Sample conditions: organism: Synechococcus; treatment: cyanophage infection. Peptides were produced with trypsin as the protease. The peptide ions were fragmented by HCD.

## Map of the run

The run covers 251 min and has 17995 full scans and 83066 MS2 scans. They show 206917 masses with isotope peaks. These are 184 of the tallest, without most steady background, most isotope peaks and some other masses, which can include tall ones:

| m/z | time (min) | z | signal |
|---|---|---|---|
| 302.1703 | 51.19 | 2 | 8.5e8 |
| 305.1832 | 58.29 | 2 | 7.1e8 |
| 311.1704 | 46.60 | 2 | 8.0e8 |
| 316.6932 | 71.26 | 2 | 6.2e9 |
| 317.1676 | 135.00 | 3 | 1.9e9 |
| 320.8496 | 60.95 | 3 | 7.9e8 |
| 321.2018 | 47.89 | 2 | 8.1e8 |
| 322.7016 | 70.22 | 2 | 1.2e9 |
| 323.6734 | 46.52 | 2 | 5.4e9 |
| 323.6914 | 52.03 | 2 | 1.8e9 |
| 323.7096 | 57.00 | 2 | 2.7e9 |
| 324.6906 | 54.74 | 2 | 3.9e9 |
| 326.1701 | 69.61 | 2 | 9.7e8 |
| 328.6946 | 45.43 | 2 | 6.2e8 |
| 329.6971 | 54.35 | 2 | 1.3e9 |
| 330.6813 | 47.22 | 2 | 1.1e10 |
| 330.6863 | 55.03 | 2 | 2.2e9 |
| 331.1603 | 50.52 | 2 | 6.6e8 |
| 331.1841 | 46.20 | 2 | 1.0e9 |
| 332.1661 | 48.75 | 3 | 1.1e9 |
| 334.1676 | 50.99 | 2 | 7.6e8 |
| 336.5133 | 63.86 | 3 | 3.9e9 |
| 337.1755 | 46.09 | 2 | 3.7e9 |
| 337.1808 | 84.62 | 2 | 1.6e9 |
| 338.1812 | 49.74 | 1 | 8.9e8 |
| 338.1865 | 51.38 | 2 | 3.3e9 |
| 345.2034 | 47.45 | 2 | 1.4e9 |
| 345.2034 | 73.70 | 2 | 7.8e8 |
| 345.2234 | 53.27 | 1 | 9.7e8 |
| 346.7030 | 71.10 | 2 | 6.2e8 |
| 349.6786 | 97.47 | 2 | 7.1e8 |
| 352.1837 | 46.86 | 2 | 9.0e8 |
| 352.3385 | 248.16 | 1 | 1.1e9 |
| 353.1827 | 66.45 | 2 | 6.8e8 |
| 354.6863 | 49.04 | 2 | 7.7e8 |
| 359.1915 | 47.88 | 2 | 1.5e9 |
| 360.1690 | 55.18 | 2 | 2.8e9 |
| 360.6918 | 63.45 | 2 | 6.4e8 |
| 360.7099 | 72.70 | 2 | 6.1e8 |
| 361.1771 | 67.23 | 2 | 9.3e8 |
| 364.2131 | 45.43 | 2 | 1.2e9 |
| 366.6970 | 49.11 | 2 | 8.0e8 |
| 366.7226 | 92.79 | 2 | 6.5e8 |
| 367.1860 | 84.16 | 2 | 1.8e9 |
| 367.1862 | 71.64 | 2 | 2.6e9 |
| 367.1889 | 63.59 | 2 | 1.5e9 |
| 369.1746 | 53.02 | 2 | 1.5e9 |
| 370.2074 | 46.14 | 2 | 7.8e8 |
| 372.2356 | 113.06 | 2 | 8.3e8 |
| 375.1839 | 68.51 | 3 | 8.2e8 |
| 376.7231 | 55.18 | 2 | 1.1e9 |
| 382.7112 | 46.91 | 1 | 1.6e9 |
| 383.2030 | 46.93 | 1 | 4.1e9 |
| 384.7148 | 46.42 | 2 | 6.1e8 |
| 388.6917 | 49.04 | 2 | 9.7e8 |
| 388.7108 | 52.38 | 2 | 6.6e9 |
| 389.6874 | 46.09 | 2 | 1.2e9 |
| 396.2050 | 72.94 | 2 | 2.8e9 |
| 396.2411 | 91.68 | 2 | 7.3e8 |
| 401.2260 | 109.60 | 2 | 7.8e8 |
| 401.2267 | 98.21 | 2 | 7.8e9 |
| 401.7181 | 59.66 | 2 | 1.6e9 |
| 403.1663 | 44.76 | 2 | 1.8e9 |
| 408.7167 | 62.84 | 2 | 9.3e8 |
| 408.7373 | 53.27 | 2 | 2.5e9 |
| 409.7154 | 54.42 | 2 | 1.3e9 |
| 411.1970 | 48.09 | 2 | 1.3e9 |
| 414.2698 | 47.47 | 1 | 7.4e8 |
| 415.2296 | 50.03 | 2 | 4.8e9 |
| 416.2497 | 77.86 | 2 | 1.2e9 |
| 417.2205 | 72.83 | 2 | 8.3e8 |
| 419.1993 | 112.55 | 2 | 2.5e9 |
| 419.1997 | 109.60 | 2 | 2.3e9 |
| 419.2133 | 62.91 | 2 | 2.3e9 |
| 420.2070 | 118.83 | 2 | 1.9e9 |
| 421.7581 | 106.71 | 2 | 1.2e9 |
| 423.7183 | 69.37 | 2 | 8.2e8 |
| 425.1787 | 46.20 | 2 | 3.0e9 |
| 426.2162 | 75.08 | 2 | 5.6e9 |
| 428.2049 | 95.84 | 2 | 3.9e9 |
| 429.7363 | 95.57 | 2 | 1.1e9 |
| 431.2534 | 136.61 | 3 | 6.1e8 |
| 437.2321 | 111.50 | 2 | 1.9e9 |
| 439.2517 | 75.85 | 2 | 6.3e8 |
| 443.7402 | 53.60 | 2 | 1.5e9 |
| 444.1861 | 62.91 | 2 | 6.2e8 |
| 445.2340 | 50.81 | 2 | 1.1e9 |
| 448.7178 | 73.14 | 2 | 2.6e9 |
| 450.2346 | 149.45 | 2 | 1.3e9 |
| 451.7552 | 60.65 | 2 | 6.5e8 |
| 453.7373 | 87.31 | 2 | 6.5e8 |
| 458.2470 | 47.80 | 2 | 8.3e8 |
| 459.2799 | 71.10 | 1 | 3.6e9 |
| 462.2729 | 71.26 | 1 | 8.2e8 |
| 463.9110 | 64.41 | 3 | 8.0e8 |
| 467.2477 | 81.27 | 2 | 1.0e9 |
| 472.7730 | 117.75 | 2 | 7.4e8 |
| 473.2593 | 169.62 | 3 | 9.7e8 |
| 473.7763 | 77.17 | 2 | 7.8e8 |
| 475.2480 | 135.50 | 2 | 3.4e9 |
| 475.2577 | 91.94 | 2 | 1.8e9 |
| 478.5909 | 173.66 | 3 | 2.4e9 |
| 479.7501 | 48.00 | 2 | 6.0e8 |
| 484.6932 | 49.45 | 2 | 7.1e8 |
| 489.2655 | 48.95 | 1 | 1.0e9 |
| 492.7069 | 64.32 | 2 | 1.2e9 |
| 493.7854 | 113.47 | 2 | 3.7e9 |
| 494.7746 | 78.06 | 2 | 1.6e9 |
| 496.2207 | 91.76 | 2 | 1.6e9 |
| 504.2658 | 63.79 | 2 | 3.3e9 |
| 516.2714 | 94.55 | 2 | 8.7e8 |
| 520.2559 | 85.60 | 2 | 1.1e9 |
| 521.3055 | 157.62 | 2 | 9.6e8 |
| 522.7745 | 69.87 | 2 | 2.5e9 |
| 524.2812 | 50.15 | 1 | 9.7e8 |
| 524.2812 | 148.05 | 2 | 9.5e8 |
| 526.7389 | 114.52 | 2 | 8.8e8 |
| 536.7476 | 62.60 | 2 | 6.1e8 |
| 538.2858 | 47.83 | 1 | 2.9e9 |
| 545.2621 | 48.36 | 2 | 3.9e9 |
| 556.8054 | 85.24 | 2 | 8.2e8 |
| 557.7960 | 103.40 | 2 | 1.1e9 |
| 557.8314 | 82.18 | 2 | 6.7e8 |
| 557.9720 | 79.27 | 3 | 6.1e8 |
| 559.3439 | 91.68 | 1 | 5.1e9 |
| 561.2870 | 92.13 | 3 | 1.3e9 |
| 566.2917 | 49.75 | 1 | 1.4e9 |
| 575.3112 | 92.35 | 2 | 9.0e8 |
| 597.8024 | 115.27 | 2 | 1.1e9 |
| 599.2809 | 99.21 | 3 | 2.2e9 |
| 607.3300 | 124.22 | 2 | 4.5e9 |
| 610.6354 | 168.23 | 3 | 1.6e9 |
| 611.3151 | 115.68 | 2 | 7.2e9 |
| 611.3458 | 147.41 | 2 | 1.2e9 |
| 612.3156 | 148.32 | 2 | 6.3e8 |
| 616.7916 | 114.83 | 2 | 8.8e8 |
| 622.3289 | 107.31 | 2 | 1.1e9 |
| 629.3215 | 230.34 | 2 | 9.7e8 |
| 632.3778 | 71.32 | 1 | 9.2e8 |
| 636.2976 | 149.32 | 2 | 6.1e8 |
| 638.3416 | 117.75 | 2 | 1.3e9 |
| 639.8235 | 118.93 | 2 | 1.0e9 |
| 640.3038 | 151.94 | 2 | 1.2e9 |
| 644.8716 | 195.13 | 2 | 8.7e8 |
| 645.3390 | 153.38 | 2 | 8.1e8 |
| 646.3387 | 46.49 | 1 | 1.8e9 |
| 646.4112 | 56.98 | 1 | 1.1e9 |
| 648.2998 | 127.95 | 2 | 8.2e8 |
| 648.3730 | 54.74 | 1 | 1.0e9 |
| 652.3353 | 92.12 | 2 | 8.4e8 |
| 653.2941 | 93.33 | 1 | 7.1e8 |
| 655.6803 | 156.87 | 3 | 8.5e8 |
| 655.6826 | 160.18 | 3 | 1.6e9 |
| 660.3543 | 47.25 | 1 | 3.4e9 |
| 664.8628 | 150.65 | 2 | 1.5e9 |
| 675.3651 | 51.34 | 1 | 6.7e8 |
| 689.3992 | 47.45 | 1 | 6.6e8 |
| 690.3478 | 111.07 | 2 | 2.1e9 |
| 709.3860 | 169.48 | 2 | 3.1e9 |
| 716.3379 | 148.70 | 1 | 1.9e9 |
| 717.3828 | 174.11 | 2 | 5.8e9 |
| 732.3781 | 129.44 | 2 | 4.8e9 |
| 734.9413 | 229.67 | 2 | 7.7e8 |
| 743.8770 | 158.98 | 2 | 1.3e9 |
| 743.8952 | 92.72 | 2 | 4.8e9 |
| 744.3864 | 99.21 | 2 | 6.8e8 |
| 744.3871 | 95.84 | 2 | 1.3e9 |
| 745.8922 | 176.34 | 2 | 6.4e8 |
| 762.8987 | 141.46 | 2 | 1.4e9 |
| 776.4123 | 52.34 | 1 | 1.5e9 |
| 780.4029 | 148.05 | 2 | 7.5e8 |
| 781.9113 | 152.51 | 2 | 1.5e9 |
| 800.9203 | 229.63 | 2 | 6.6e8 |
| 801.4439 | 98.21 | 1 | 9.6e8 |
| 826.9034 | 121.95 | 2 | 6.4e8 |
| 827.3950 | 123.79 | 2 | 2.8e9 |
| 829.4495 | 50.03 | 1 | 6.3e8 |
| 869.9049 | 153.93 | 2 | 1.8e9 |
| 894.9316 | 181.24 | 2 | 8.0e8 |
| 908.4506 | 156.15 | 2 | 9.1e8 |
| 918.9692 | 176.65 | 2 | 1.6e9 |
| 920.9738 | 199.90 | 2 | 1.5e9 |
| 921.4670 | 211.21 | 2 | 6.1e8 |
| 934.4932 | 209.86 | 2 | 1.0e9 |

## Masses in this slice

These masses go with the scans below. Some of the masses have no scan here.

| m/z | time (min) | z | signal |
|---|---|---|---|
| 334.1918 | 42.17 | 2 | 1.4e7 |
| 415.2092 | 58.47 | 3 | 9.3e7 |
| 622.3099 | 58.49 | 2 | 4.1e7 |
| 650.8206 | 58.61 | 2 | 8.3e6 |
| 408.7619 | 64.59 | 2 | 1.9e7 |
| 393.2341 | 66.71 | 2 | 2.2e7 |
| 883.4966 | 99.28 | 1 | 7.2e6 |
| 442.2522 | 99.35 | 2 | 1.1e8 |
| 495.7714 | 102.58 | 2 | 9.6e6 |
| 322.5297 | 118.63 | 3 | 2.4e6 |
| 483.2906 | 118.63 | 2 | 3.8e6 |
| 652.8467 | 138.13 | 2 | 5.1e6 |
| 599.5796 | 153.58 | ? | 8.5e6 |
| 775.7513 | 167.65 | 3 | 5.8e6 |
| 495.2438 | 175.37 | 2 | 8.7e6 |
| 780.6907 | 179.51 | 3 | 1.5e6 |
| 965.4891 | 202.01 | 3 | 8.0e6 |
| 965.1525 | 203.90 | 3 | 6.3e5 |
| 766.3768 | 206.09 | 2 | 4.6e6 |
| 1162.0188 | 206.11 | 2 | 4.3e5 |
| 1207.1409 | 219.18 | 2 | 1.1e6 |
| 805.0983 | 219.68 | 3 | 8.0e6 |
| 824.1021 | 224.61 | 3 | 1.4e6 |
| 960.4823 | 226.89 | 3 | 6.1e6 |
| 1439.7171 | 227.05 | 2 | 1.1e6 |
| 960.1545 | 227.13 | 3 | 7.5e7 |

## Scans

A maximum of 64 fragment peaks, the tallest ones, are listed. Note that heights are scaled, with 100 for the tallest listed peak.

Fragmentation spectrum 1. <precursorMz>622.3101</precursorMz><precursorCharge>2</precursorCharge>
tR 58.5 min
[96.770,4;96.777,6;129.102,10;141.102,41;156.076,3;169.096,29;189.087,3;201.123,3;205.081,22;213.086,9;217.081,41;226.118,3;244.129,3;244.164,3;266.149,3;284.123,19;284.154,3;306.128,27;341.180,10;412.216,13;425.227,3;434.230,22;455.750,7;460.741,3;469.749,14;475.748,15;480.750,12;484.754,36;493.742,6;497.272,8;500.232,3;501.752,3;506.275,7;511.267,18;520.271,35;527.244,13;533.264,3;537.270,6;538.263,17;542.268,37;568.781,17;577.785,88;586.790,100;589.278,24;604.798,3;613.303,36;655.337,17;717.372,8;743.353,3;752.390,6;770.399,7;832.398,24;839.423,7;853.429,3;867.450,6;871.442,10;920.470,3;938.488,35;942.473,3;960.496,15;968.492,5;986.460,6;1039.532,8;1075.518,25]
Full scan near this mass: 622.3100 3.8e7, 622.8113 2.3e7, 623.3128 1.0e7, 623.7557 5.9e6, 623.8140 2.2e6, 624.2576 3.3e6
Ranked matches:
1. APDKDKPSVTDA (confidence 99%)
Matched peaks: 205.081 y2 +DA, 306.128 y3 +T, 589.278 y6 +PSV, 717.372 y7 +K, 832.398 y8 +D, 960.496 y9 +K, 480.750 y9++, 1075.518 y10 +D, 538.263 y10++, 586.790 y11++ +P, 169.096 b2 +AP, 284.123 b3 +D, 412.216 b4 +K, 527.244 b5 +D, 655.337 b6 +K, 752.390 b7 +P, 839.423 b8 +S, 938.488 b9 +V, 469.749 b9++, 1039.532 b10 +T, 520.271 b10++, 577.785 b11++ +D, 942.473 y9-H2O, 920.470 b9-H2O, 460.741 b9-H2O++, 511.267 b10-H2O++, 568.781 b11-H2O++, 141.102 a2, 613.303 parent-H2O++, 189.087 int(TD-CO), 201.123 int(VT), 213.086 int(PD), 217.081 int(TD), 244.129 int(DK), 341.180 int(PDK), 500.232 int(PSVTD)

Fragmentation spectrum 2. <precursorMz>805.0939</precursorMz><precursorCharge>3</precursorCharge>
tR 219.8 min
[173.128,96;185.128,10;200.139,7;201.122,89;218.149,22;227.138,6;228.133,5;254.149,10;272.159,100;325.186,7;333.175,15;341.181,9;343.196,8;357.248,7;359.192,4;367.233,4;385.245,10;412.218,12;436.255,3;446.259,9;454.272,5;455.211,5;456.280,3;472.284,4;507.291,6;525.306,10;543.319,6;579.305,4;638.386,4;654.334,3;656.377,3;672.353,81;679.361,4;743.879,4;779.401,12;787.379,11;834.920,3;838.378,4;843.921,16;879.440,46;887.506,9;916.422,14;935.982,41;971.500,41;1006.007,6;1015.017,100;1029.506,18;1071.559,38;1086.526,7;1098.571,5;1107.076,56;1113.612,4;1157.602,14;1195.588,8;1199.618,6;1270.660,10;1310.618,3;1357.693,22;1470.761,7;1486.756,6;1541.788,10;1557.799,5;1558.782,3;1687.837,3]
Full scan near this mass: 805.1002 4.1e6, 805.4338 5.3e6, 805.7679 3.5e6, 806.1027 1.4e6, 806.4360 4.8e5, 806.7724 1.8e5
Ranked matches:
1. SLALSALAEAESLKIEDPEIDAK (confidence 99%)
Matched peaks: 218.149 y2 +AK, 333.175 y3 +D, 446.259 y4 +I, 672.353 y6 +PE, 787.379 y7 +D, 916.422 y8 +E, 1029.506 y9 +I, 1157.602 y10 +K, 579.305 y10++, 679.361 y12++ +SL, 1486.756 y13 +E, 743.879 y13++, 1557.799 y14 +A, 779.401 y14++, 843.921 y15++ +E, 879.440 y16++ +A, 935.982 y17++ +L, 971.500 y18++ +A, 1015.017 y19++ +S, 1071.559 y20++ +L, 1107.076 y21++ +A, 201.122 b2 +SL, 272.159 b3 +A, 385.245 b4 +L, 1098.571 b21++, 200.139 y2-H2O, 834.920 y15-H2O++, 1006.007 y19-H2O++, 254.149 b3-H2O, 367.233 b4-H2O, 525.306 b6-H2O, 638.386 b7-H2O, 173.128 a2, 357.248 a4, 185.128 int(LA), 343.196 int(ALSA), 455.211 int(IEDP)

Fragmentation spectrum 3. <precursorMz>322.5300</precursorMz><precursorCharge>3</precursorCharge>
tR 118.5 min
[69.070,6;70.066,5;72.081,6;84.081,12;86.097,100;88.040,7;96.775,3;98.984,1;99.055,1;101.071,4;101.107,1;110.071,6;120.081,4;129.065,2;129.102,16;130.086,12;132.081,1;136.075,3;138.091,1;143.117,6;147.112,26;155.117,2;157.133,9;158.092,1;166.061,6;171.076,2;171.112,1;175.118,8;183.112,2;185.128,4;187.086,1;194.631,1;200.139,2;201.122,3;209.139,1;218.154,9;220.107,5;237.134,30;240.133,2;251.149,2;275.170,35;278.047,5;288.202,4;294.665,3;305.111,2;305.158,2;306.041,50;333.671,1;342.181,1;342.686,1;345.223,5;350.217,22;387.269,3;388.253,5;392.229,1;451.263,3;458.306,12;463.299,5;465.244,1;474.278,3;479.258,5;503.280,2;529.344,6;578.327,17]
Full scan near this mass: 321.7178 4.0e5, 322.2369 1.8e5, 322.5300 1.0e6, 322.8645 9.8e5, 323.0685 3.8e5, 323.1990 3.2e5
Ranked matches:
1. IVEHVIQK (confidence 85%)
Matched peaks: 147.112 y1 +K, 275.170 y2 +Q, 138.091 y2++, 388.253 y3 +I, 194.631 y3++, 479.258 b4, 240.133 b4++, 578.327 b5 +V, 129.102 y1-H2O, 130.086 y1-NH3, 451.263 a4, 209.139 int(HV-CO), 237.134 int(HV), 350.217 int(HVI), 465.244 int(VEHV), 72.081 immonium V, 84.081 immonium K-NH3, 86.097 immonium L/I, 101.071 immonium Q, 101.107 immonium K, 110.071 immonium H

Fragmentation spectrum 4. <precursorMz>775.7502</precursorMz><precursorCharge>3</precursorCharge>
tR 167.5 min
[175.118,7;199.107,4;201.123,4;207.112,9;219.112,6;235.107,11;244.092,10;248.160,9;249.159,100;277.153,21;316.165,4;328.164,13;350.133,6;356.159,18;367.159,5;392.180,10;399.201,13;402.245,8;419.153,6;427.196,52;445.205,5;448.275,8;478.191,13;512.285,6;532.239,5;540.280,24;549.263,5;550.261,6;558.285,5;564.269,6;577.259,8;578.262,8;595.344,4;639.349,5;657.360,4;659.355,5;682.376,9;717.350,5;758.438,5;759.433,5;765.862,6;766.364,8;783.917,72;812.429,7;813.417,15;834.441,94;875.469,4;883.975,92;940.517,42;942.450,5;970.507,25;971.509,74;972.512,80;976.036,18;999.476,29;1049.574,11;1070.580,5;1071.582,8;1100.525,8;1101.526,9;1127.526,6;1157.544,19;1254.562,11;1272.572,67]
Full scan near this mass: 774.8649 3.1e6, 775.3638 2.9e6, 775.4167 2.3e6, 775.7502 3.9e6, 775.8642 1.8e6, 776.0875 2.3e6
Ranked matches:
1. EPFALVTPGIRPQGTSVGDQVR with an M+1 precursor (confidence 90%)
Matched peaks: 175.118 y1 +R, 402.245 y3 +QV, 783.917 y15++, 834.441 y16++ +T, 883.975 y17++ +V, 940.517 y18++ +L, 976.036 y19++ +A, 1049.574 y20++ +F, 445.205 b4, 558.285 b5 +L, 657.360 b6 +V, 875.469 y17-NH3++, 356.159 b3-H2O, 427.196 b4-H2O, 540.280 b5-H2O, 639.349 b6-H2O, 199.107 a2, 316.165 int(PFA)

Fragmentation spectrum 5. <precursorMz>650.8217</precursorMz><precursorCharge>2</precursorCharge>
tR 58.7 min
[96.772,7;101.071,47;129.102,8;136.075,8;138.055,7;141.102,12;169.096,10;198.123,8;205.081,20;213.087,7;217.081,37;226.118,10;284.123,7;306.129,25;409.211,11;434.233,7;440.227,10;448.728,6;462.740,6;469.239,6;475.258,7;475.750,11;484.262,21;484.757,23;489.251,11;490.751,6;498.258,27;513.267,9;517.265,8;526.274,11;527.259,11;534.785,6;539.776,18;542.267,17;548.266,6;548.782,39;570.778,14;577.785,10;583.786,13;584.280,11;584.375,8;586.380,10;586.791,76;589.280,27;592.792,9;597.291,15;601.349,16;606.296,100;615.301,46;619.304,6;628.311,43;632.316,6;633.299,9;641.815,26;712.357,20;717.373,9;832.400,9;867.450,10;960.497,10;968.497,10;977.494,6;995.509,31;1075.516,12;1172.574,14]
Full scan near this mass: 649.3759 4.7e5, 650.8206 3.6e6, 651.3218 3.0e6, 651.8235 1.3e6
Against scan 1, the neutral mass is about 57.02 Da heavier. Recurring here: that scan's y2, y3, y6, y7, y8, y9, y10 and y11++. Moved by the same mass, divided by the ion's charge: that scan's b2 to 226.118, b4 to 469.239, b6 to 712.357, b9 to 995.509, b9++ to 498.258.
Ranked matches:
1. [+57.0215]-APDKDKPSVTDA (confidence 80%)
Matched peaks: 205.081 y2 +DA, 306.129 y3 +T, 589.280 y6 +PSV, 717.373 y7 +K, 832.400 y8 +D, 960.497 y9 +K, 1075.516 y10 +D, 1172.574 y11 +P, 586.791 y11++, 226.118 b2 +[+57.0215]-AP, 469.239 b4 +DK, 712.357 b6 +DK, 448.728 b8++ +PS, 995.509 b9 +V, 498.258 b9++, 548.782 b10++ +T, 606.296 b11++ +D, 577.785 y11-H2O++, 977.494 b9-H2O, 489.251 b9-H2O++, 539.776 b10-H2O++, 597.291 b11-H2O++, 101.071 a1, 198.123 a2, 641.815 parent-H2O++, 213.087 int(PD), 217.081 int(TD)

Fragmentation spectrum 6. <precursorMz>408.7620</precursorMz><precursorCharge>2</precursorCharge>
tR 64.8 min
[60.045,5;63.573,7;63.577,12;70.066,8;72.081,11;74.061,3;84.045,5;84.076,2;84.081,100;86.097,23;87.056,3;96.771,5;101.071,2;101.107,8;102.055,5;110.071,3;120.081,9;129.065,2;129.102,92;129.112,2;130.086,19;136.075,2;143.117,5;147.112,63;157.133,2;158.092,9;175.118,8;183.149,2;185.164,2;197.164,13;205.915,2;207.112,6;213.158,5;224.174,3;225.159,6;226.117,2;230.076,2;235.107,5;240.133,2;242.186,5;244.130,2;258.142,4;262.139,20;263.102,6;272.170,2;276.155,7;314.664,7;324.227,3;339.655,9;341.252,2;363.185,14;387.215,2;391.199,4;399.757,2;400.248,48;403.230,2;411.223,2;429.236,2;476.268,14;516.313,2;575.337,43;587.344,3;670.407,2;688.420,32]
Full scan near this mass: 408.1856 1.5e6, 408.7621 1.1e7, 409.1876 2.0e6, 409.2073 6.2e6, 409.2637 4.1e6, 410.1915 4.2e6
Ranked matches:
1. KLVLSEK (confidence 99%)
Matched peaks: 147.112 y1 +K, 276.155 y2 +E, 363.185 y3 +S, 476.268 y4 +L, 575.337 y5 +V, 688.420 y6 +L, 242.186 b2 +KL, 341.252 b3 +V, 670.407 b6 +LSE, 129.102 y1-H2O, 130.086 y1-NH3, 258.142 y2-H2O, 224.174 b2-H2O, 225.159 b2-NH3, 324.227 b3-NH3, 101.107 a1, 399.757 parent-H2O++, 400.248 parent-NH3++, 185.164 int(LV-CO), 213.158 int(LV), 60.045 immonium S, 72.081 immonium V, 84.045 immonium E-H2O, 84.081 immonium K-NH3, 86.097 immonium L/I, 102.055 immonium E

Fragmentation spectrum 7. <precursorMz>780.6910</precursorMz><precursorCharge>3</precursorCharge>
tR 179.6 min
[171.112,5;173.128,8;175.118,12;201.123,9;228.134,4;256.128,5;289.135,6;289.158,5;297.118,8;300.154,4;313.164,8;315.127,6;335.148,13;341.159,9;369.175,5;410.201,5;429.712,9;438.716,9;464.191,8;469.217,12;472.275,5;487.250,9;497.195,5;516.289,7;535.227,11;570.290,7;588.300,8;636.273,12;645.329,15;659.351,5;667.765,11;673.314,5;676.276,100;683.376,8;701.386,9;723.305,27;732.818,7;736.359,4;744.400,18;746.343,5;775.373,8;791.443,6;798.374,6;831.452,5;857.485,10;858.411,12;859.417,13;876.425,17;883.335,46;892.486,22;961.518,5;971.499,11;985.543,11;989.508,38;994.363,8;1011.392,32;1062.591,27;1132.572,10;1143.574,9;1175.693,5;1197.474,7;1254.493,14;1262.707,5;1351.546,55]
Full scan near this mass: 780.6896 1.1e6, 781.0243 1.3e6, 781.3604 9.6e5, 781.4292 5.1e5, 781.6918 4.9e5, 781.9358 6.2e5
Ranked matches:
1. C[+57.0215]KPIFETLPGWQC[+57.0215]STAEC[+57.0215]R (confidence 99%)
Matched peaks: 175.118 y1 +R, 335.148 y2 +C[+57.0215], 464.191 y3 +E, 535.227 y4 +A, 636.273 y5 +T, 723.305 y6 +S, 883.335 y7 +C[+57.0215], 1011.392 y8 +Q, 1197.474 y9 +W, 1254.493 y10 +G, 1351.546 y11 +P, 676.276 y11++, 732.818 y12++ +L, 289.135 b2 +C[+57.0215]K, 775.373 b6, 876.425 b7 +T, 438.716 b7++, 989.508 b8 +L, 1143.574 b10 +PG, 994.363 y8-NH3, 497.195 y8-H2O++, 667.765 y11-NH3++, 858.411 b7-H2O, 429.712 b7-H2O++, 971.499 b8-H2O, 961.518 a8, 341.159 int(PGW), 469.217 int(PGWQ), 487.250 int(PIFE), 588.300 int(PIFET), 701.386 int(PIFETL)

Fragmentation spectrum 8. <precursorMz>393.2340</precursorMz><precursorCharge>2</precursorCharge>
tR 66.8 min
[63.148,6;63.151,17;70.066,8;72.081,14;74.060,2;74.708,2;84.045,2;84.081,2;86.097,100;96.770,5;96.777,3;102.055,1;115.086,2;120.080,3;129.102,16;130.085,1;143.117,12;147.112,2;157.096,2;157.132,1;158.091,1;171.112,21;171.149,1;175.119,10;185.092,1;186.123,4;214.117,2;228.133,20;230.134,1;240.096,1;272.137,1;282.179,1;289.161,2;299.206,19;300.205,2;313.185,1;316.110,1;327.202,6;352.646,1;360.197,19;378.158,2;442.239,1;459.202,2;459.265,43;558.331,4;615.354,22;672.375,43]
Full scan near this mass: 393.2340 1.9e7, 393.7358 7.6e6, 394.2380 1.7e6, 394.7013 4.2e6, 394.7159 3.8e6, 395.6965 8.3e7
Ranked matches:
1. LGGVVANR (confidence 99%)
Matched peaks: 175.119 y1 +R, 289.161 y2 +N, 360.197 y3 +A, 459.265 y4 +V, 230.134 y4++, 558.331 y5 +V, 615.354 y6 +G, 672.375 y7 +G, 171.112 b2 +LG, 228.133 b3 +G, 327.202 b4 +V, 158.091 y1-NH3, 272.137 y2-NH3, 442.239 y4-NH3, 143.117 a2, 299.206 a4, 129.102 int(GV-CO), 157.096 int(GV), 214.117 int(GGV), 313.185 int(GGVV), 72.081 immonium V, 86.097 immonium L/I

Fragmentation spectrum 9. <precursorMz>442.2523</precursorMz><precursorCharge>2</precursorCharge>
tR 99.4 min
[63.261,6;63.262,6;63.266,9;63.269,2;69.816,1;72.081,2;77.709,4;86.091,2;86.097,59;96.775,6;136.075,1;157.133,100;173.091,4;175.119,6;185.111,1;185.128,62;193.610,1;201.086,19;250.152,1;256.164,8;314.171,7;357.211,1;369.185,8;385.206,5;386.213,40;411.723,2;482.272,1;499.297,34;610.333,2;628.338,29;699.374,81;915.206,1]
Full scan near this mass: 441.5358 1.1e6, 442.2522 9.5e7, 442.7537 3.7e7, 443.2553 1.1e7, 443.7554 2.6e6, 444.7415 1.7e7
Ranked matches:
1. ALAELPNR (confidence 99%)
Matched peaks: 175.119 y1 +R, 386.213 y3 +PN, 499.297 y4 +L, 250.152 y4++, 628.338 y5 +E, 699.374 y6 +A, 185.128 b2 +AL, 256.164 b3 +A, 385.206 b4 +E, 369.185 y3-NH3, 482.272 y4-NH3, 610.333 y5-H2O, 157.133 a2, 357.211 a4, 173.091 int(AE-CO), 201.086 int(AE), 314.171 int(LAE), 86.097 immonium L/I

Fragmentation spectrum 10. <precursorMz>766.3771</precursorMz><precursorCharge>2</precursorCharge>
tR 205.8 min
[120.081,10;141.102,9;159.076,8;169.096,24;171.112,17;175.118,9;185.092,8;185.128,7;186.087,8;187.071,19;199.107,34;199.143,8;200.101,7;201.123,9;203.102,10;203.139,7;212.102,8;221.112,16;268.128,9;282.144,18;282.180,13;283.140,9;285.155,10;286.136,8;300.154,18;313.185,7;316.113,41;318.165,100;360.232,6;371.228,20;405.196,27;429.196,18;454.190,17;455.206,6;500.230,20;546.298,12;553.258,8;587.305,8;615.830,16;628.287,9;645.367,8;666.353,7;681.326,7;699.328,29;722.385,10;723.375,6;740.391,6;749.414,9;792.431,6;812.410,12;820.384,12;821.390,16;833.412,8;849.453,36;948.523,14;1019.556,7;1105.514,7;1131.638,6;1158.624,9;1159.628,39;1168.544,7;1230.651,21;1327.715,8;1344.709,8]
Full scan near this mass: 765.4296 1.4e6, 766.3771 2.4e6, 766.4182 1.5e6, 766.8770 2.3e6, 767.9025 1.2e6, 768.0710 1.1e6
Ranked matches:
1. DAELAQAIDSLSPTT (confidence 99%)
Matched peaks: 221.112 y2 +TT, 318.165 y3 +P, 405.196 y4 +S, 187.071 b2 +DA, 316.113 b3 +E, 429.196 b4 +L, 500.230 b5 +A, 628.287 b6 +Q, 699.328 b7 +A, 812.410 b8 +I, 203.102 y2-H2O, 300.154 y3-H2O, 587.305 y6-H2O, 159.076 a2, 268.128 int(SPT-H2O), 286.136 int(SPT), 313.185 int(LAQ)

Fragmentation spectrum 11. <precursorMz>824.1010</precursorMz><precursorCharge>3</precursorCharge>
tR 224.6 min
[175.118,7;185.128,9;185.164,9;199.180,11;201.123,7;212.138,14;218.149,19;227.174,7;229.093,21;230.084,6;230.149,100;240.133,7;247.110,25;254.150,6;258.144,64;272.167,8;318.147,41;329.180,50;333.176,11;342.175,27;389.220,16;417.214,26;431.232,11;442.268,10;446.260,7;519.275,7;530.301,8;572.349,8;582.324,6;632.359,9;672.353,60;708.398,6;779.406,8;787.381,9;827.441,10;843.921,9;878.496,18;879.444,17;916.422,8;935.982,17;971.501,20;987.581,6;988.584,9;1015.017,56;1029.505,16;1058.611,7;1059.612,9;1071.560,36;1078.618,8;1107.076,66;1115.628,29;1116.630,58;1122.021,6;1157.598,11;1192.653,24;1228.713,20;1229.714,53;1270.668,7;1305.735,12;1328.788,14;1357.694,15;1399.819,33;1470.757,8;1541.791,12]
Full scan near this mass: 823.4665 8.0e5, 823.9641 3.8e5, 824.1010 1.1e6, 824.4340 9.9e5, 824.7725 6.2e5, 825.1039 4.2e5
Compared with scan 2, the neutral mass is about 57.02 Da heavier. The peaks in common include that scan's y14++, y15++, y16++, y17++, y18++, y19++, y20++ and y21++. Moved by the same mass: that scan's b2 to 258.144, b3 to 329.180, b4 to 442.268.
Ranked matches:
1. [+57.0215]-SLALSALAEAESLKIEDPEIDAK (confidence 65%)
Matched peaks: 218.149 y2 +AK, 333.176 y3 +D, 446.260 y4 +I, 672.353 y6 +PE, 787.381 y7 +D, 916.422 y8 +E, 1029.505 y9 +I, 1157.598 y10 +K, 779.406 y14++, 843.921 y15++ +E, 879.444 y16++ +A, 935.982 y17++ +L, 971.501 y18++ +A, 1015.017 y19++ +S, 1071.560 y20++ +L, 1107.076 y21++ +A, 258.144 b2 +[+57.0215]-SL, 329.180 b3 +A, 442.268 b4 +L, 201.123 y2-NH3, 240.133 b2-H2O, 582.324 b6-H2O, 230.149 a2, 185.128 int(LA)

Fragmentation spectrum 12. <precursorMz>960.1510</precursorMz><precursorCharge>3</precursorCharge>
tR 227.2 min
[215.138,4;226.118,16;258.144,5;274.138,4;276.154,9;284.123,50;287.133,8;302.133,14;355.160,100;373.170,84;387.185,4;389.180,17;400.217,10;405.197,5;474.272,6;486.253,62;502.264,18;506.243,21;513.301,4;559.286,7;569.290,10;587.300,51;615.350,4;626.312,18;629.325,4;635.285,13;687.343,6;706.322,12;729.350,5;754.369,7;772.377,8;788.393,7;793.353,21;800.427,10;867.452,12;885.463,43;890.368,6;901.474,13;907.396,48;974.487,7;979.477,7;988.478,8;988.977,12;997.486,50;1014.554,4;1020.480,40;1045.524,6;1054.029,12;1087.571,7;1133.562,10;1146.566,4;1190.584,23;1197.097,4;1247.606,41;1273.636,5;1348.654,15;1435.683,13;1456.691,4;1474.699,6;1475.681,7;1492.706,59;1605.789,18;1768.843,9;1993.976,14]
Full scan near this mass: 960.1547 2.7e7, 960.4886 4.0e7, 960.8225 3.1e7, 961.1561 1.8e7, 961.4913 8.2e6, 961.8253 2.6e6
Ranked matches:
1. MTEVLKGSLPQ[+0.9840]SIGSTGGLLNSAETEEK with an M+1 precursor (confidence 60%)
2. MTEVLKGSLPQSIGSTGGLLNSAETEEK with an M+2 precursor (confidence 30%)
Either deamidation, or the instrument picked a heavier isotope.
Matched peaks for the leading candidate: 276.154 y2 +EK, 405.197 y3 +E, 506.243 y4 +T, 635.285 y5 +E, 706.322 y6 +A, 793.353 y7 +S, 907.396 y8 +N, 1020.480 y9 +L, 1133.562 y10 +L, 1190.584 y11 +G, 1247.606 y12 +G, 1348.654 y13 +T, 1435.683 y14 +S, 1492.706 y15 +G, 1605.789 y16 +I, 258.144 y2-H2O, 387.185 y3-H2O, 890.368 y8-NH3, 1474.699 y15-H2O, 1475.681 y15-NH3, 284.123 int(AET-H2O), 302.133 int(AET)

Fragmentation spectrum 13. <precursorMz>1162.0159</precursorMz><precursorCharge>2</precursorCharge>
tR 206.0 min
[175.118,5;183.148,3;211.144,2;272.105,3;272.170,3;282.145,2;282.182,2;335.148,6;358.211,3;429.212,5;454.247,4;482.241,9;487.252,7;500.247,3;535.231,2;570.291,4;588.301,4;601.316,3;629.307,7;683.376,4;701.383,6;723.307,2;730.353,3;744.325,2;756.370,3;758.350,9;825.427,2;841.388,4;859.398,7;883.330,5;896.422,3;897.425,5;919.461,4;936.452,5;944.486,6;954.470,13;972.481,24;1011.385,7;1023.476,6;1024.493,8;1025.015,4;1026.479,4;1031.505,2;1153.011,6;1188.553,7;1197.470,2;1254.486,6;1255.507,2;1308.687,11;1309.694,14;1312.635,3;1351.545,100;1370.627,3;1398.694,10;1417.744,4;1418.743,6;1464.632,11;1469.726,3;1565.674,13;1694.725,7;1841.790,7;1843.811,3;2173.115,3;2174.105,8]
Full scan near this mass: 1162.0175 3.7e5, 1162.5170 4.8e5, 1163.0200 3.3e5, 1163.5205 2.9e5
Compared with scan 7, this peptide measures about 17.03 Da lighter. The peaks in common include scan 7's y2, y4, y6, y7, y8, y9, y10 and y11. Shifted by that mass: that scan's b2 to 272.105, b6 to 758.350, b7 to 859.398, b8 to 972.481.
Ranked matches:
1. C[+39.9949]KPIFETLPGWQC[+57.0215]STAEC[+57.0215]R (confidence 75%)
Matched peaks: 175.118 y1 +R, 335.148 y2 +C[+57.0215], 535.231 y4 +AE, 723.307 y6 +ST, 883.330 y7 +C[+57.0215], 1011.385 y8 +Q, 1197.470 y9 +W, 1254.486 y10 +G, 1351.545 y11 +P, 1464.632 y12 +L, 1565.674 y13 +T, 1694.725 y14 +E, 1841.790 y15 +F, 272.105 b2 +C[+39.9949]K, 482.241 b4 +PI, 629.307 b5 +F, 758.350 b6 +E, 859.398 b7 +T, 972.481 b8 +L, 1312.635 b11 +PGW, 841.388 b7-H2O, 954.470 b8-H2O, 454.247 a4, 601.316 a5, 730.353 a6, 944.486 a8, 1153.011 parent-H2O++, 183.148 int(PI-CO), 211.144 int(PI), 358.211 int(PIF), 487.252 int(PIFE), 588.301 int(PIFET), 701.383 int(PIFETL)

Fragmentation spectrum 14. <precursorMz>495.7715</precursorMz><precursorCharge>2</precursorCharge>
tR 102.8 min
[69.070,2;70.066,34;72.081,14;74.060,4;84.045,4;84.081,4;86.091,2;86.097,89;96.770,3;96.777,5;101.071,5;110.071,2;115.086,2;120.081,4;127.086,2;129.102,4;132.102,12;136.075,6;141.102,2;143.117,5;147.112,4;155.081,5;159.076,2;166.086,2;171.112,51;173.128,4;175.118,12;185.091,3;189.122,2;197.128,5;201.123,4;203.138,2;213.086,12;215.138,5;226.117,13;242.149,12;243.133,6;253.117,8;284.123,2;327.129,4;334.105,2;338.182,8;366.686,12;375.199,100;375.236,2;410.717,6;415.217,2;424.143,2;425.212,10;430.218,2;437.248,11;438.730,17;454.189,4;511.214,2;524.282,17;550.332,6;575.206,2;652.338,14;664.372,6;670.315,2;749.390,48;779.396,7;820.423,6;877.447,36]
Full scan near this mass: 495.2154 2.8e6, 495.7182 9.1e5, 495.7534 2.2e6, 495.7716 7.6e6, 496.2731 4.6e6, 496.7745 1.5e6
Ranked matches:
1. IGAPQVSYR (confidence 99%)
Matched peaks: 175.118 y1 +R, 338.182 y2 +Y, 425.212 y3 +S, 524.282 y4 +V, 652.338 y5 +Q, 749.390 y6 +P, 375.199 y6++, 820.423 y7 +A, 410.717 y7++, 877.447 y8 +G, 171.112 b2 +IG, 242.149 b3 +A, 366.686 y6-NH3++, 143.117 a2, 226.117 int(PQ), 70.066 immonium P, 72.081 immonium V, 84.045 immonium Q-NH3, 86.097 immonium L/I, 101.071 immonium Q, 136.075 immonium Y

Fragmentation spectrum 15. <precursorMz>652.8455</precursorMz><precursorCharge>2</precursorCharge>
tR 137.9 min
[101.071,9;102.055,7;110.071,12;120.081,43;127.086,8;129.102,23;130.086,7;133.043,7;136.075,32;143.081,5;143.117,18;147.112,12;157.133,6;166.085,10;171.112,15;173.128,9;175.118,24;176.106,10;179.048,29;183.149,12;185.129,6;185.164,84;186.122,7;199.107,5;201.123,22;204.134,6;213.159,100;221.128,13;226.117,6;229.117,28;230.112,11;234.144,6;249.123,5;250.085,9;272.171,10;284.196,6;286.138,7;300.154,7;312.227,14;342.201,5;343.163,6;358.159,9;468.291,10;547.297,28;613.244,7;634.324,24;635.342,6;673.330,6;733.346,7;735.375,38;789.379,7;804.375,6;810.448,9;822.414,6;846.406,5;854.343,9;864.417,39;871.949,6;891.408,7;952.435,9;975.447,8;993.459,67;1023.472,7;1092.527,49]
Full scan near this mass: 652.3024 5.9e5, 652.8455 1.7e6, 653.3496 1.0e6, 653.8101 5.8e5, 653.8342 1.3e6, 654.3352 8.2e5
Ranked matches:
1. VLVEETSPFQR (confidence 99%)
Matched peaks: 175.118 y1 +R, 547.297 y4 +PFQ, 634.324 y5 +S, 735.375 y6 +T, 864.417 y7 +E, 993.459 y8 +E, 1092.527 y9 +V, 213.159 b2 +VL, 312.227 b3 +V, 846.406 y7-H2O, 975.447 y8-H2O, 185.164 a2, 201.123 int(VE-CO), 229.117 int(VE), 286.138 int(TSP), 342.201 int(LVE), 358.159 int(VEE), 101.071 immonium Q, 102.055 immonium E, 120.081 immonium F

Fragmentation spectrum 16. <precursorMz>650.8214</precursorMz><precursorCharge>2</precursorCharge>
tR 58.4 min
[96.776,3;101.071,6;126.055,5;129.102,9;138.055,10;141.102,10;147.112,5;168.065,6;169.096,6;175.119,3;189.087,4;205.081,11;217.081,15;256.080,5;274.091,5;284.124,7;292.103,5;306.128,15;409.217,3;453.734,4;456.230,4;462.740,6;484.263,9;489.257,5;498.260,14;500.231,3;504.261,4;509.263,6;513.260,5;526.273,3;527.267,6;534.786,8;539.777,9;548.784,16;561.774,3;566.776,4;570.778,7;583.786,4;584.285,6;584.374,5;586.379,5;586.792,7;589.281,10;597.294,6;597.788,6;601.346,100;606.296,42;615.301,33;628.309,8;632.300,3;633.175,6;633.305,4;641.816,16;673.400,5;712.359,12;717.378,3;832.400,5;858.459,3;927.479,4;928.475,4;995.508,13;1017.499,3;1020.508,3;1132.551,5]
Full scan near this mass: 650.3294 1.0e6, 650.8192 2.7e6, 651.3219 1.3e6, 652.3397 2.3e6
Against scan 1, the neutral mass is about 57.02 Da heavier. Shared peaks include that scan's b2, b3, y2, y3, y6, y7 and y8. Moved by the same mass, divided by the ion's charge: that scan's b6 to 712.359, b9 to 995.508, b9++ to 498.260, b10++ to 548.784, b11++ to 606.296.
Ranked matches:
1. APDK[+57.0215]DKPSVTDA (confidence 75%)
Matched peaks: 205.081 y2 +DA, 306.128 y3 +T, 589.281 y6 +PSV, 717.378 y7 +K, 832.400 y8 +D, 509.263 y9++ +K[+57.0215], 1132.551 y10 +D, 566.776 y10++, 615.301 y11++ +P, 169.096 b2 +AP, 284.124 b3 +D, 712.359 b6 +K[+57.0215]DK, 995.508 b9 +PSV, 498.260 b9++, 548.784 b10++ +T, 606.296 b11++ +D, 489.257 b9-H2O++, 539.777 b10-H2O++, 597.294 b11-H2O++, 597.788 b11-NH3++, 141.102 a2, 641.816 parent-H2O++, 189.087 int(TD-CO), 217.081 int(TD), 500.231 int(PSVTD)

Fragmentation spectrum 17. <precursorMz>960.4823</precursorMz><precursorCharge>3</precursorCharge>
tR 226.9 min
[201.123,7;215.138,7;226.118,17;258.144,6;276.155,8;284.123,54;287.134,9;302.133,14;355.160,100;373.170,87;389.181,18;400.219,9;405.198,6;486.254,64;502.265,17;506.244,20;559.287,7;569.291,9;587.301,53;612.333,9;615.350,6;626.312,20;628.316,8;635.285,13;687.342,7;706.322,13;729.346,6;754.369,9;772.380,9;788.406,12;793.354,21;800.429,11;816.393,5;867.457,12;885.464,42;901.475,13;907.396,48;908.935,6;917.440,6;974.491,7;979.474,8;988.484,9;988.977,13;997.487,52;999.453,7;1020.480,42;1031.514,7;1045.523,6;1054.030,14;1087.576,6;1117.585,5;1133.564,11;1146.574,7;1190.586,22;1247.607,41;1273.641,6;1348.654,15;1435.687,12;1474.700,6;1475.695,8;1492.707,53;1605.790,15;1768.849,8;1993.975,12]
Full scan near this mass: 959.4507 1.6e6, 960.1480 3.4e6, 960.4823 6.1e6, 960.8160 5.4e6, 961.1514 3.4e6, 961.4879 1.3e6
Ranked matches:
1. MTEVLKGSLPQ[+0.9840]SIGSTGGLLNSAETEEK with an M+2 precursor (confidence 60%)
2. MTEVLKGSLPQSIGSTGGLLNSAETEEK with an M+3 precursor (confidence 25%)
Either deamidation, or the instrument picked a heavier isotope.
Matched peaks for the leading candidate: 276.155 y2 +EK, 405.198 y3 +E, 506.244 y4 +T, 635.285 y5 +E, 706.322 y6 +A, 793.354 y7 +S, 907.396 y8 +N, 1020.480 y9 +L, 1133.564 y10 +L, 1190.586 y11 +G, 1247.607 y12 +G, 1348.654 y13 +T, 1435.687 y14 +S, 1492.707 y15 +G, 1605.790 y16 +I, 258.144 y2-H2O, 1474.700 y15-H2O, 628.316 b12-NH3++, 284.123 int(AET-H2O), 302.133 int(AET), 1475.695 y15-H2O isotope

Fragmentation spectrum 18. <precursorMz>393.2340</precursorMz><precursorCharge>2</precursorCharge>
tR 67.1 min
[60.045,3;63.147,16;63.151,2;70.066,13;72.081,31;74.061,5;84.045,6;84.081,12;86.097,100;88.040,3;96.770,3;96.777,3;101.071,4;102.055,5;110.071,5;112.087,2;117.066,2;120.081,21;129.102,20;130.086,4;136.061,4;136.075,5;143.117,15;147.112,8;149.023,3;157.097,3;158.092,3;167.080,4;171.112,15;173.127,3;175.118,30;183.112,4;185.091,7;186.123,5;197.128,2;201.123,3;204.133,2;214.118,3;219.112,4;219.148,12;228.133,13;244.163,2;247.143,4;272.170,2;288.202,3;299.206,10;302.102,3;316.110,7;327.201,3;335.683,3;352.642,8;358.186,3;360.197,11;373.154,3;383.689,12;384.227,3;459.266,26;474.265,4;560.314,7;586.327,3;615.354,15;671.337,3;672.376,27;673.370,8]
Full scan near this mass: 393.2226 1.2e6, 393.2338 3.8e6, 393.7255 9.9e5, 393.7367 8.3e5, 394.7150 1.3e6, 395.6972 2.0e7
The same precursor as scan 8 and at about the same time. Shared peaks include scan 8's b2, b3, b4, y1, y3, y4, y6 and y7.
Ranked matches:
1. LGGVVANR (confidence 99%)
Matched peaks: 175.118 y1 +R, 360.197 y3 +AN, 459.266 y4 +V, 615.354 y6 +GV, 672.376 y7 +G, 171.112 b2 +LG, 228.133 b3 +G, 327.201 b4 +V, 158.092 y1-NH3, 143.117 a2, 299.206 a4, 384.227 parent-H2O++, 129.102 int(GV-CO), 157.097 int(GV), 214.118 int(GGV), 72.081 immonium V, 86.097 immonium L/I, 112.087 immonium R-NH3

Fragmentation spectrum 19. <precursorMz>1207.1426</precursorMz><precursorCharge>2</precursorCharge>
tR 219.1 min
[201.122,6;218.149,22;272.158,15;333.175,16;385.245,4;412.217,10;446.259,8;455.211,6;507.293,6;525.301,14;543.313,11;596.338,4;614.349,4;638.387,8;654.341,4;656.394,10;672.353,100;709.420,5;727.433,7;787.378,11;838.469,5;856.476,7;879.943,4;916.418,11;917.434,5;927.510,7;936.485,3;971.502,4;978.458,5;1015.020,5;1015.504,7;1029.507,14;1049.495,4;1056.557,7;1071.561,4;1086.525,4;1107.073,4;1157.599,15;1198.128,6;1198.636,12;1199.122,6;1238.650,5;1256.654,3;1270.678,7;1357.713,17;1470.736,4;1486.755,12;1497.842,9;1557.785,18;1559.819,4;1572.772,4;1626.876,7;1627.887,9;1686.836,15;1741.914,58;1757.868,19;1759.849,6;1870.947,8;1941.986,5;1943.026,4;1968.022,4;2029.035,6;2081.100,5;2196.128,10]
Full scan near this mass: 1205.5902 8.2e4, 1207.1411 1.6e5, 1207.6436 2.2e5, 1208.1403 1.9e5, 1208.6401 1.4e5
Same neutral mass as scan 2, in a different charge state. The peaks in common include scan 2's y9, y10, y13, y14, y18++, y19++, y20++ and y21++.
Ranked matches:
1. SLALSALAEAESLKIEDPEIDAK (confidence 99%)
Matched peaks: 218.149 y2 +AK, 333.175 y3 +D, 446.259 y4 +I, 672.353 y6 +PE, 787.378 y7 +D, 916.418 y8 +E, 1029.507 y9 +I, 1157.599 y10 +K, 1270.678 y11 +L, 1357.713 y12 +S, 1486.755 y13 +E, 1557.785 y14 +A, 1686.836 y15 +E, 1757.868 y16 +A, 1870.947 y17 +L, 1941.986 y18 +A, 971.502 y18++, 2029.035 y19 +S, 1015.020 y19++, 1071.561 y20++ +L, 1107.073 y21++ +A, 201.122 b2 +SL, 272.158 b3 +A, 385.245 b4 +L, 543.313 b6 +SA, 656.394 b7 +L, 727.433 b8 +A, 856.476 b9 +E, 927.510 b10 +A, 1056.557 b11 +E, 1256.654 b13 +SL, 1497.842 b15 +KI, 1626.876 b16 +E, 1741.914 b17 +D, 1968.022 b19 +PE, 2081.100 b20 +I, 2196.128 b21 +D, 654.341 y6-H2O, 525.301 b6-H2O, 638.387 b7-H2O, 709.420 b8-H2O, 838.469 b9-H2O, 1238.650 b13-H2O, 1198.128 parent-H2O++, 1198.636 parent-NH3++, 455.211 int(IEDP), 1627.887 b16 isotope

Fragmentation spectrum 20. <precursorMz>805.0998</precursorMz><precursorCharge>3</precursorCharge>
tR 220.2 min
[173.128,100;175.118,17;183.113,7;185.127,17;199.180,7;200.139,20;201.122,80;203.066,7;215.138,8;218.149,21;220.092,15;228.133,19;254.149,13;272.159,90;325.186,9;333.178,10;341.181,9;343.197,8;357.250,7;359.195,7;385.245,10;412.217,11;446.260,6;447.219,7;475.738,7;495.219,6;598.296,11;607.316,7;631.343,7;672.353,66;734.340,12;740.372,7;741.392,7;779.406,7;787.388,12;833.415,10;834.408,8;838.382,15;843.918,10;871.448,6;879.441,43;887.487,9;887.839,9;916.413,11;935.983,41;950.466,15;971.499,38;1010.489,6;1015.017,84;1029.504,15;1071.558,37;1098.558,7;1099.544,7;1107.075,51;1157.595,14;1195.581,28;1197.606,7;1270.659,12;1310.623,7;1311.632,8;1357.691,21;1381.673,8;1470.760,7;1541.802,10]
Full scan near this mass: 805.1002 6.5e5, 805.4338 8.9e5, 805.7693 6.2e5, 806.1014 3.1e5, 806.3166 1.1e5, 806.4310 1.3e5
The same neutral mass as scan 19, at another charge. Shared peaks include scan 19's y7, y8, y9, y10, y18++, y19++, y20++ and y21++.
Ranked matches:
1. SLALSALAEAESLKIEDPEIDAK (confidence 90%)
Matched peaks: 218.149 y2 +AK, 333.178 y3 +D, 446.260 y4 +I, 672.353 y6 +PE, 787.388 y7 +D, 916.413 y8 +E, 1029.504 y9 +I, 1157.595 y10 +K, 779.406 y14++, 843.918 y15++ +E, 879.441 y16++ +A, 935.983 y17++ +L, 971.499 y18++ +A, 1015.017 y19++ +S, 1071.558 y20++ +L, 1107.075 y21++ +A, 201.122 b2 +SL, 272.159 b3 +A, 385.245 b4 +L, 871.448 b17++, 1098.558 b21++, 200.139 y2-H2O, 183.113 b2-H2O, 254.149 b3-H2O, 173.128 a2, 357.250 a4, 185.127 int(LA), 343.197 int(ALSA)

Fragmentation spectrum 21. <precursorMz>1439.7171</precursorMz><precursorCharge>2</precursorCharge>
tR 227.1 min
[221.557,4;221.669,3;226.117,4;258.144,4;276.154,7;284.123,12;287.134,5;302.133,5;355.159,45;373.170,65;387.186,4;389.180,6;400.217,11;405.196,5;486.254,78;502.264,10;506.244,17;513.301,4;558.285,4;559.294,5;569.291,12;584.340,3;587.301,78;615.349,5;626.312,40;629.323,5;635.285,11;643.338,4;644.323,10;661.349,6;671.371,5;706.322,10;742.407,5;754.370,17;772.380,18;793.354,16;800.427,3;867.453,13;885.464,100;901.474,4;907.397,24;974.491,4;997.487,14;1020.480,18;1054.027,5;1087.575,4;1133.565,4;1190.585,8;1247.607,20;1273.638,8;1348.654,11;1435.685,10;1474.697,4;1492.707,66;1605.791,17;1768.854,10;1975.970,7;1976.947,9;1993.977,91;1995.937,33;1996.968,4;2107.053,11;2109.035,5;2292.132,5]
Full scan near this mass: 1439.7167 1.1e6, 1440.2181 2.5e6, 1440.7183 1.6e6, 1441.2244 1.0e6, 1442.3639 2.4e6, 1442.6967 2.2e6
Ranked matches:
1. MTEVLKGSLPQ[+0.9840]SIGSTGGLLNSAETEEK with an M+1 precursor (confidence 70%)
2. MTEVLKGSLPQSIGSTGGLLNSAETEEK with an M+2 precursor (confidence 20%)
Either deamidation, or the instrument picked a heavier isotope.
Matched peaks for the leading candidate: 276.154 y2 +EK, 405.196 y3 +E, 506.244 y4 +T, 635.285 y5 +E, 706.322 y6 +A, 793.354 y7 +S, 907.397 y8 +N, 1020.480 y9 +L, 1133.565 y10 +L, 1190.585 y11 +G, 1247.607 y12 +G, 1348.654 y13 +T, 1435.685 y14 +S, 1492.707 y15 +G, 1605.791 y16 +I, 258.144 y2-H2O, 387.186 y3-H2O, 1474.697 y15-H2O, 284.123 int(AET-H2O), 302.133 int(AET)

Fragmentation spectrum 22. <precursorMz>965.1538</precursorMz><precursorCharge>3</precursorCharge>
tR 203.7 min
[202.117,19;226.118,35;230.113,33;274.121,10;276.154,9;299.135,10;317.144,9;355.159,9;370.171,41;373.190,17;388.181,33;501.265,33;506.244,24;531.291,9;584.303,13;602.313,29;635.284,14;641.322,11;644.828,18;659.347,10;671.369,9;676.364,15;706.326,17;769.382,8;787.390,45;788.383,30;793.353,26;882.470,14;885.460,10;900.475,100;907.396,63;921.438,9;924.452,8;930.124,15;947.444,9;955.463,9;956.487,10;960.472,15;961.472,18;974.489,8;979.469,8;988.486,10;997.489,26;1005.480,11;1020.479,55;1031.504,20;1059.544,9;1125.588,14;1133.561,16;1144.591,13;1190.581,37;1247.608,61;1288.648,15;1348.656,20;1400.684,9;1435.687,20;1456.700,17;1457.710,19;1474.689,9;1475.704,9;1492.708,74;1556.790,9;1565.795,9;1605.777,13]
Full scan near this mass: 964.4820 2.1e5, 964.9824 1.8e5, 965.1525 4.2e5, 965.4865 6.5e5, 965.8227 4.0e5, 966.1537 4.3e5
Ranked matches:
1. M[+15.9949]TEVLKGSLPQSIGSTGGLLNSAETEEK with an M+1 precursor (confidence 65%)
2. M[+15.9949]TEVLKGSLPQ[+0.9840]SIGSTGGLLNSAETEEK (confidence 25%)
Either deamidation, or the instrument picked a heavier isotope.
Matched peaks for the leading candidate: 276.154 y2 +EK, 506.244 y4 +TE, 635.284 y5 +E, 706.326 y6 +A, 793.353 y7 +S, 907.396 y8 +N, 1020.479 y9 +L, 1133.561 y10 +L, 1190.581 y11 +G, 1247.608 y12 +G, 1348.656 y13 +T, 1435.687 y14 +S, 1492.708 y15 +G, 1605.777 y16 +I, 388.181 y7-H2O++, 1474.689 y15-H2O, 1475.704 y15-H2O isotope

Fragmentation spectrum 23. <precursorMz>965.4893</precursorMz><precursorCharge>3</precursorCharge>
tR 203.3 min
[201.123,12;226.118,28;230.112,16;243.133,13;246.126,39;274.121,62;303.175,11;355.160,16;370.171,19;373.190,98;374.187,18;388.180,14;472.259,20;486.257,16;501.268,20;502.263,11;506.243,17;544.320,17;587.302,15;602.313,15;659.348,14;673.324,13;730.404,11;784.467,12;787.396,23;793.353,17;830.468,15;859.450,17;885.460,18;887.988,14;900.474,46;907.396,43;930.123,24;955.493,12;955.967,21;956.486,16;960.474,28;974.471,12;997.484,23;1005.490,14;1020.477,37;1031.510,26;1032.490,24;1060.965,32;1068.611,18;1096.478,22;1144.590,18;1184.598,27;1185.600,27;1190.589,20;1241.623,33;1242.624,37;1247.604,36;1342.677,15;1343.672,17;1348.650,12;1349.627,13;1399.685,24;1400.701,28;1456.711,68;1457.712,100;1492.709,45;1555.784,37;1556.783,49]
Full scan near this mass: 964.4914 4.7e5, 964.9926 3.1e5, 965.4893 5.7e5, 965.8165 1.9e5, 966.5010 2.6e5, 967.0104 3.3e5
Ranked matches:
1. M[+15.9949]TEVLKGSLPQSIGSTGGLLNSAETEEK with an M+2 precursor (confidence 80%)
2. MTEVLKGSLP[+15.9949]QSIGSTGGLLNSAETEEK with an M+2 precursor (confidence 10%)
The fragments leave the site open.
Matched peaks for the leading candidate: 506.243 y4, 793.353 y7 +SAE, 907.396 y8 +N, 1020.477 y9 +L, 1190.589 y11 +GL, 1247.604 y12 +G, 1348.650 y13 +T, 1492.709 y15 +GS, 1185.600 b24-NH3++

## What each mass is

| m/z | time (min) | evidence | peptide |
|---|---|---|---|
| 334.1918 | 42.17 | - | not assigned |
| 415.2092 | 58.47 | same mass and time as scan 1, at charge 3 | APDKDKPSVTDA |
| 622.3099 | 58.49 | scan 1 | APDKDKPSVTDA |
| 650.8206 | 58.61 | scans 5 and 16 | [+57.0215]-APDKDKPSVTDA (uncertain) |
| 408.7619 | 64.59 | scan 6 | KLVLSEK |
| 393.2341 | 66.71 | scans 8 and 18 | LGGVVANR |
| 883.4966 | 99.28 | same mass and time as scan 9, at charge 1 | ALAELPNR |
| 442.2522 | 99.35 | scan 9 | ALAELPNR |
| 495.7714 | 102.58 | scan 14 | IGAPQVSYR |
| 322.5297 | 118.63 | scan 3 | IVEHVIQK |
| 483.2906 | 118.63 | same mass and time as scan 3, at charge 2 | IVEHVIQK |
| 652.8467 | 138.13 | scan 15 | VLVEETSPFQR |
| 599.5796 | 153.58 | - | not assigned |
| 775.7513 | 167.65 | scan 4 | EPFALVTPGIRPQGTSVGDQVR with an M+1 precursor |
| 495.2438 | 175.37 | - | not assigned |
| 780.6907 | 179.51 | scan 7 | C[+57.0215]KPIFETLPGWQC[+57.0215]STAEC[+57.0215]R |
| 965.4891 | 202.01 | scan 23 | M[+15.9949]TEVLKGSLPQSIGSTGGLLNSAETEEK with an M+2 precursor (site uncertain) |
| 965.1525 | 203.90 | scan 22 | M[+15.9949]TEVLKGSLPQSIGSTGGLLNSAETEEK with an M+1 precursor (uncertain) |
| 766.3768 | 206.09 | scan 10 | DAELAQAIDSLSPTT |
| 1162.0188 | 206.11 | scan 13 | C[+39.9949]KPIFETLPGWQC[+57.0215]STAEC[+57.0215]R (uncertain) |
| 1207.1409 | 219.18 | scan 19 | SLALSALAEAESLKIEDPEIDAK |
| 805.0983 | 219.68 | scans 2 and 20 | SLALSALAEAESLKIEDPEIDAK |
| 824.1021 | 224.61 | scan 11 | [+57.0215]-SLALSALAEAESLKIEDPEIDAK (uncertain) |
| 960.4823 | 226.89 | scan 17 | MTEVLKGSLPQ[+0.9840]SIGSTGGLLNSAETEEK with an M+2 precursor (uncertain) |
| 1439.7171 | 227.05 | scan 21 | MTEVLKGSLPQ[+0.9840]SIGSTGGLLNSAETEEK with an M+1 precursor (uncertain) |
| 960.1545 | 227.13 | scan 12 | MTEVLKGSLPQ[+0.9840]SIGSTGGLLNSAETEEK with an M+1 precursor (uncertain) |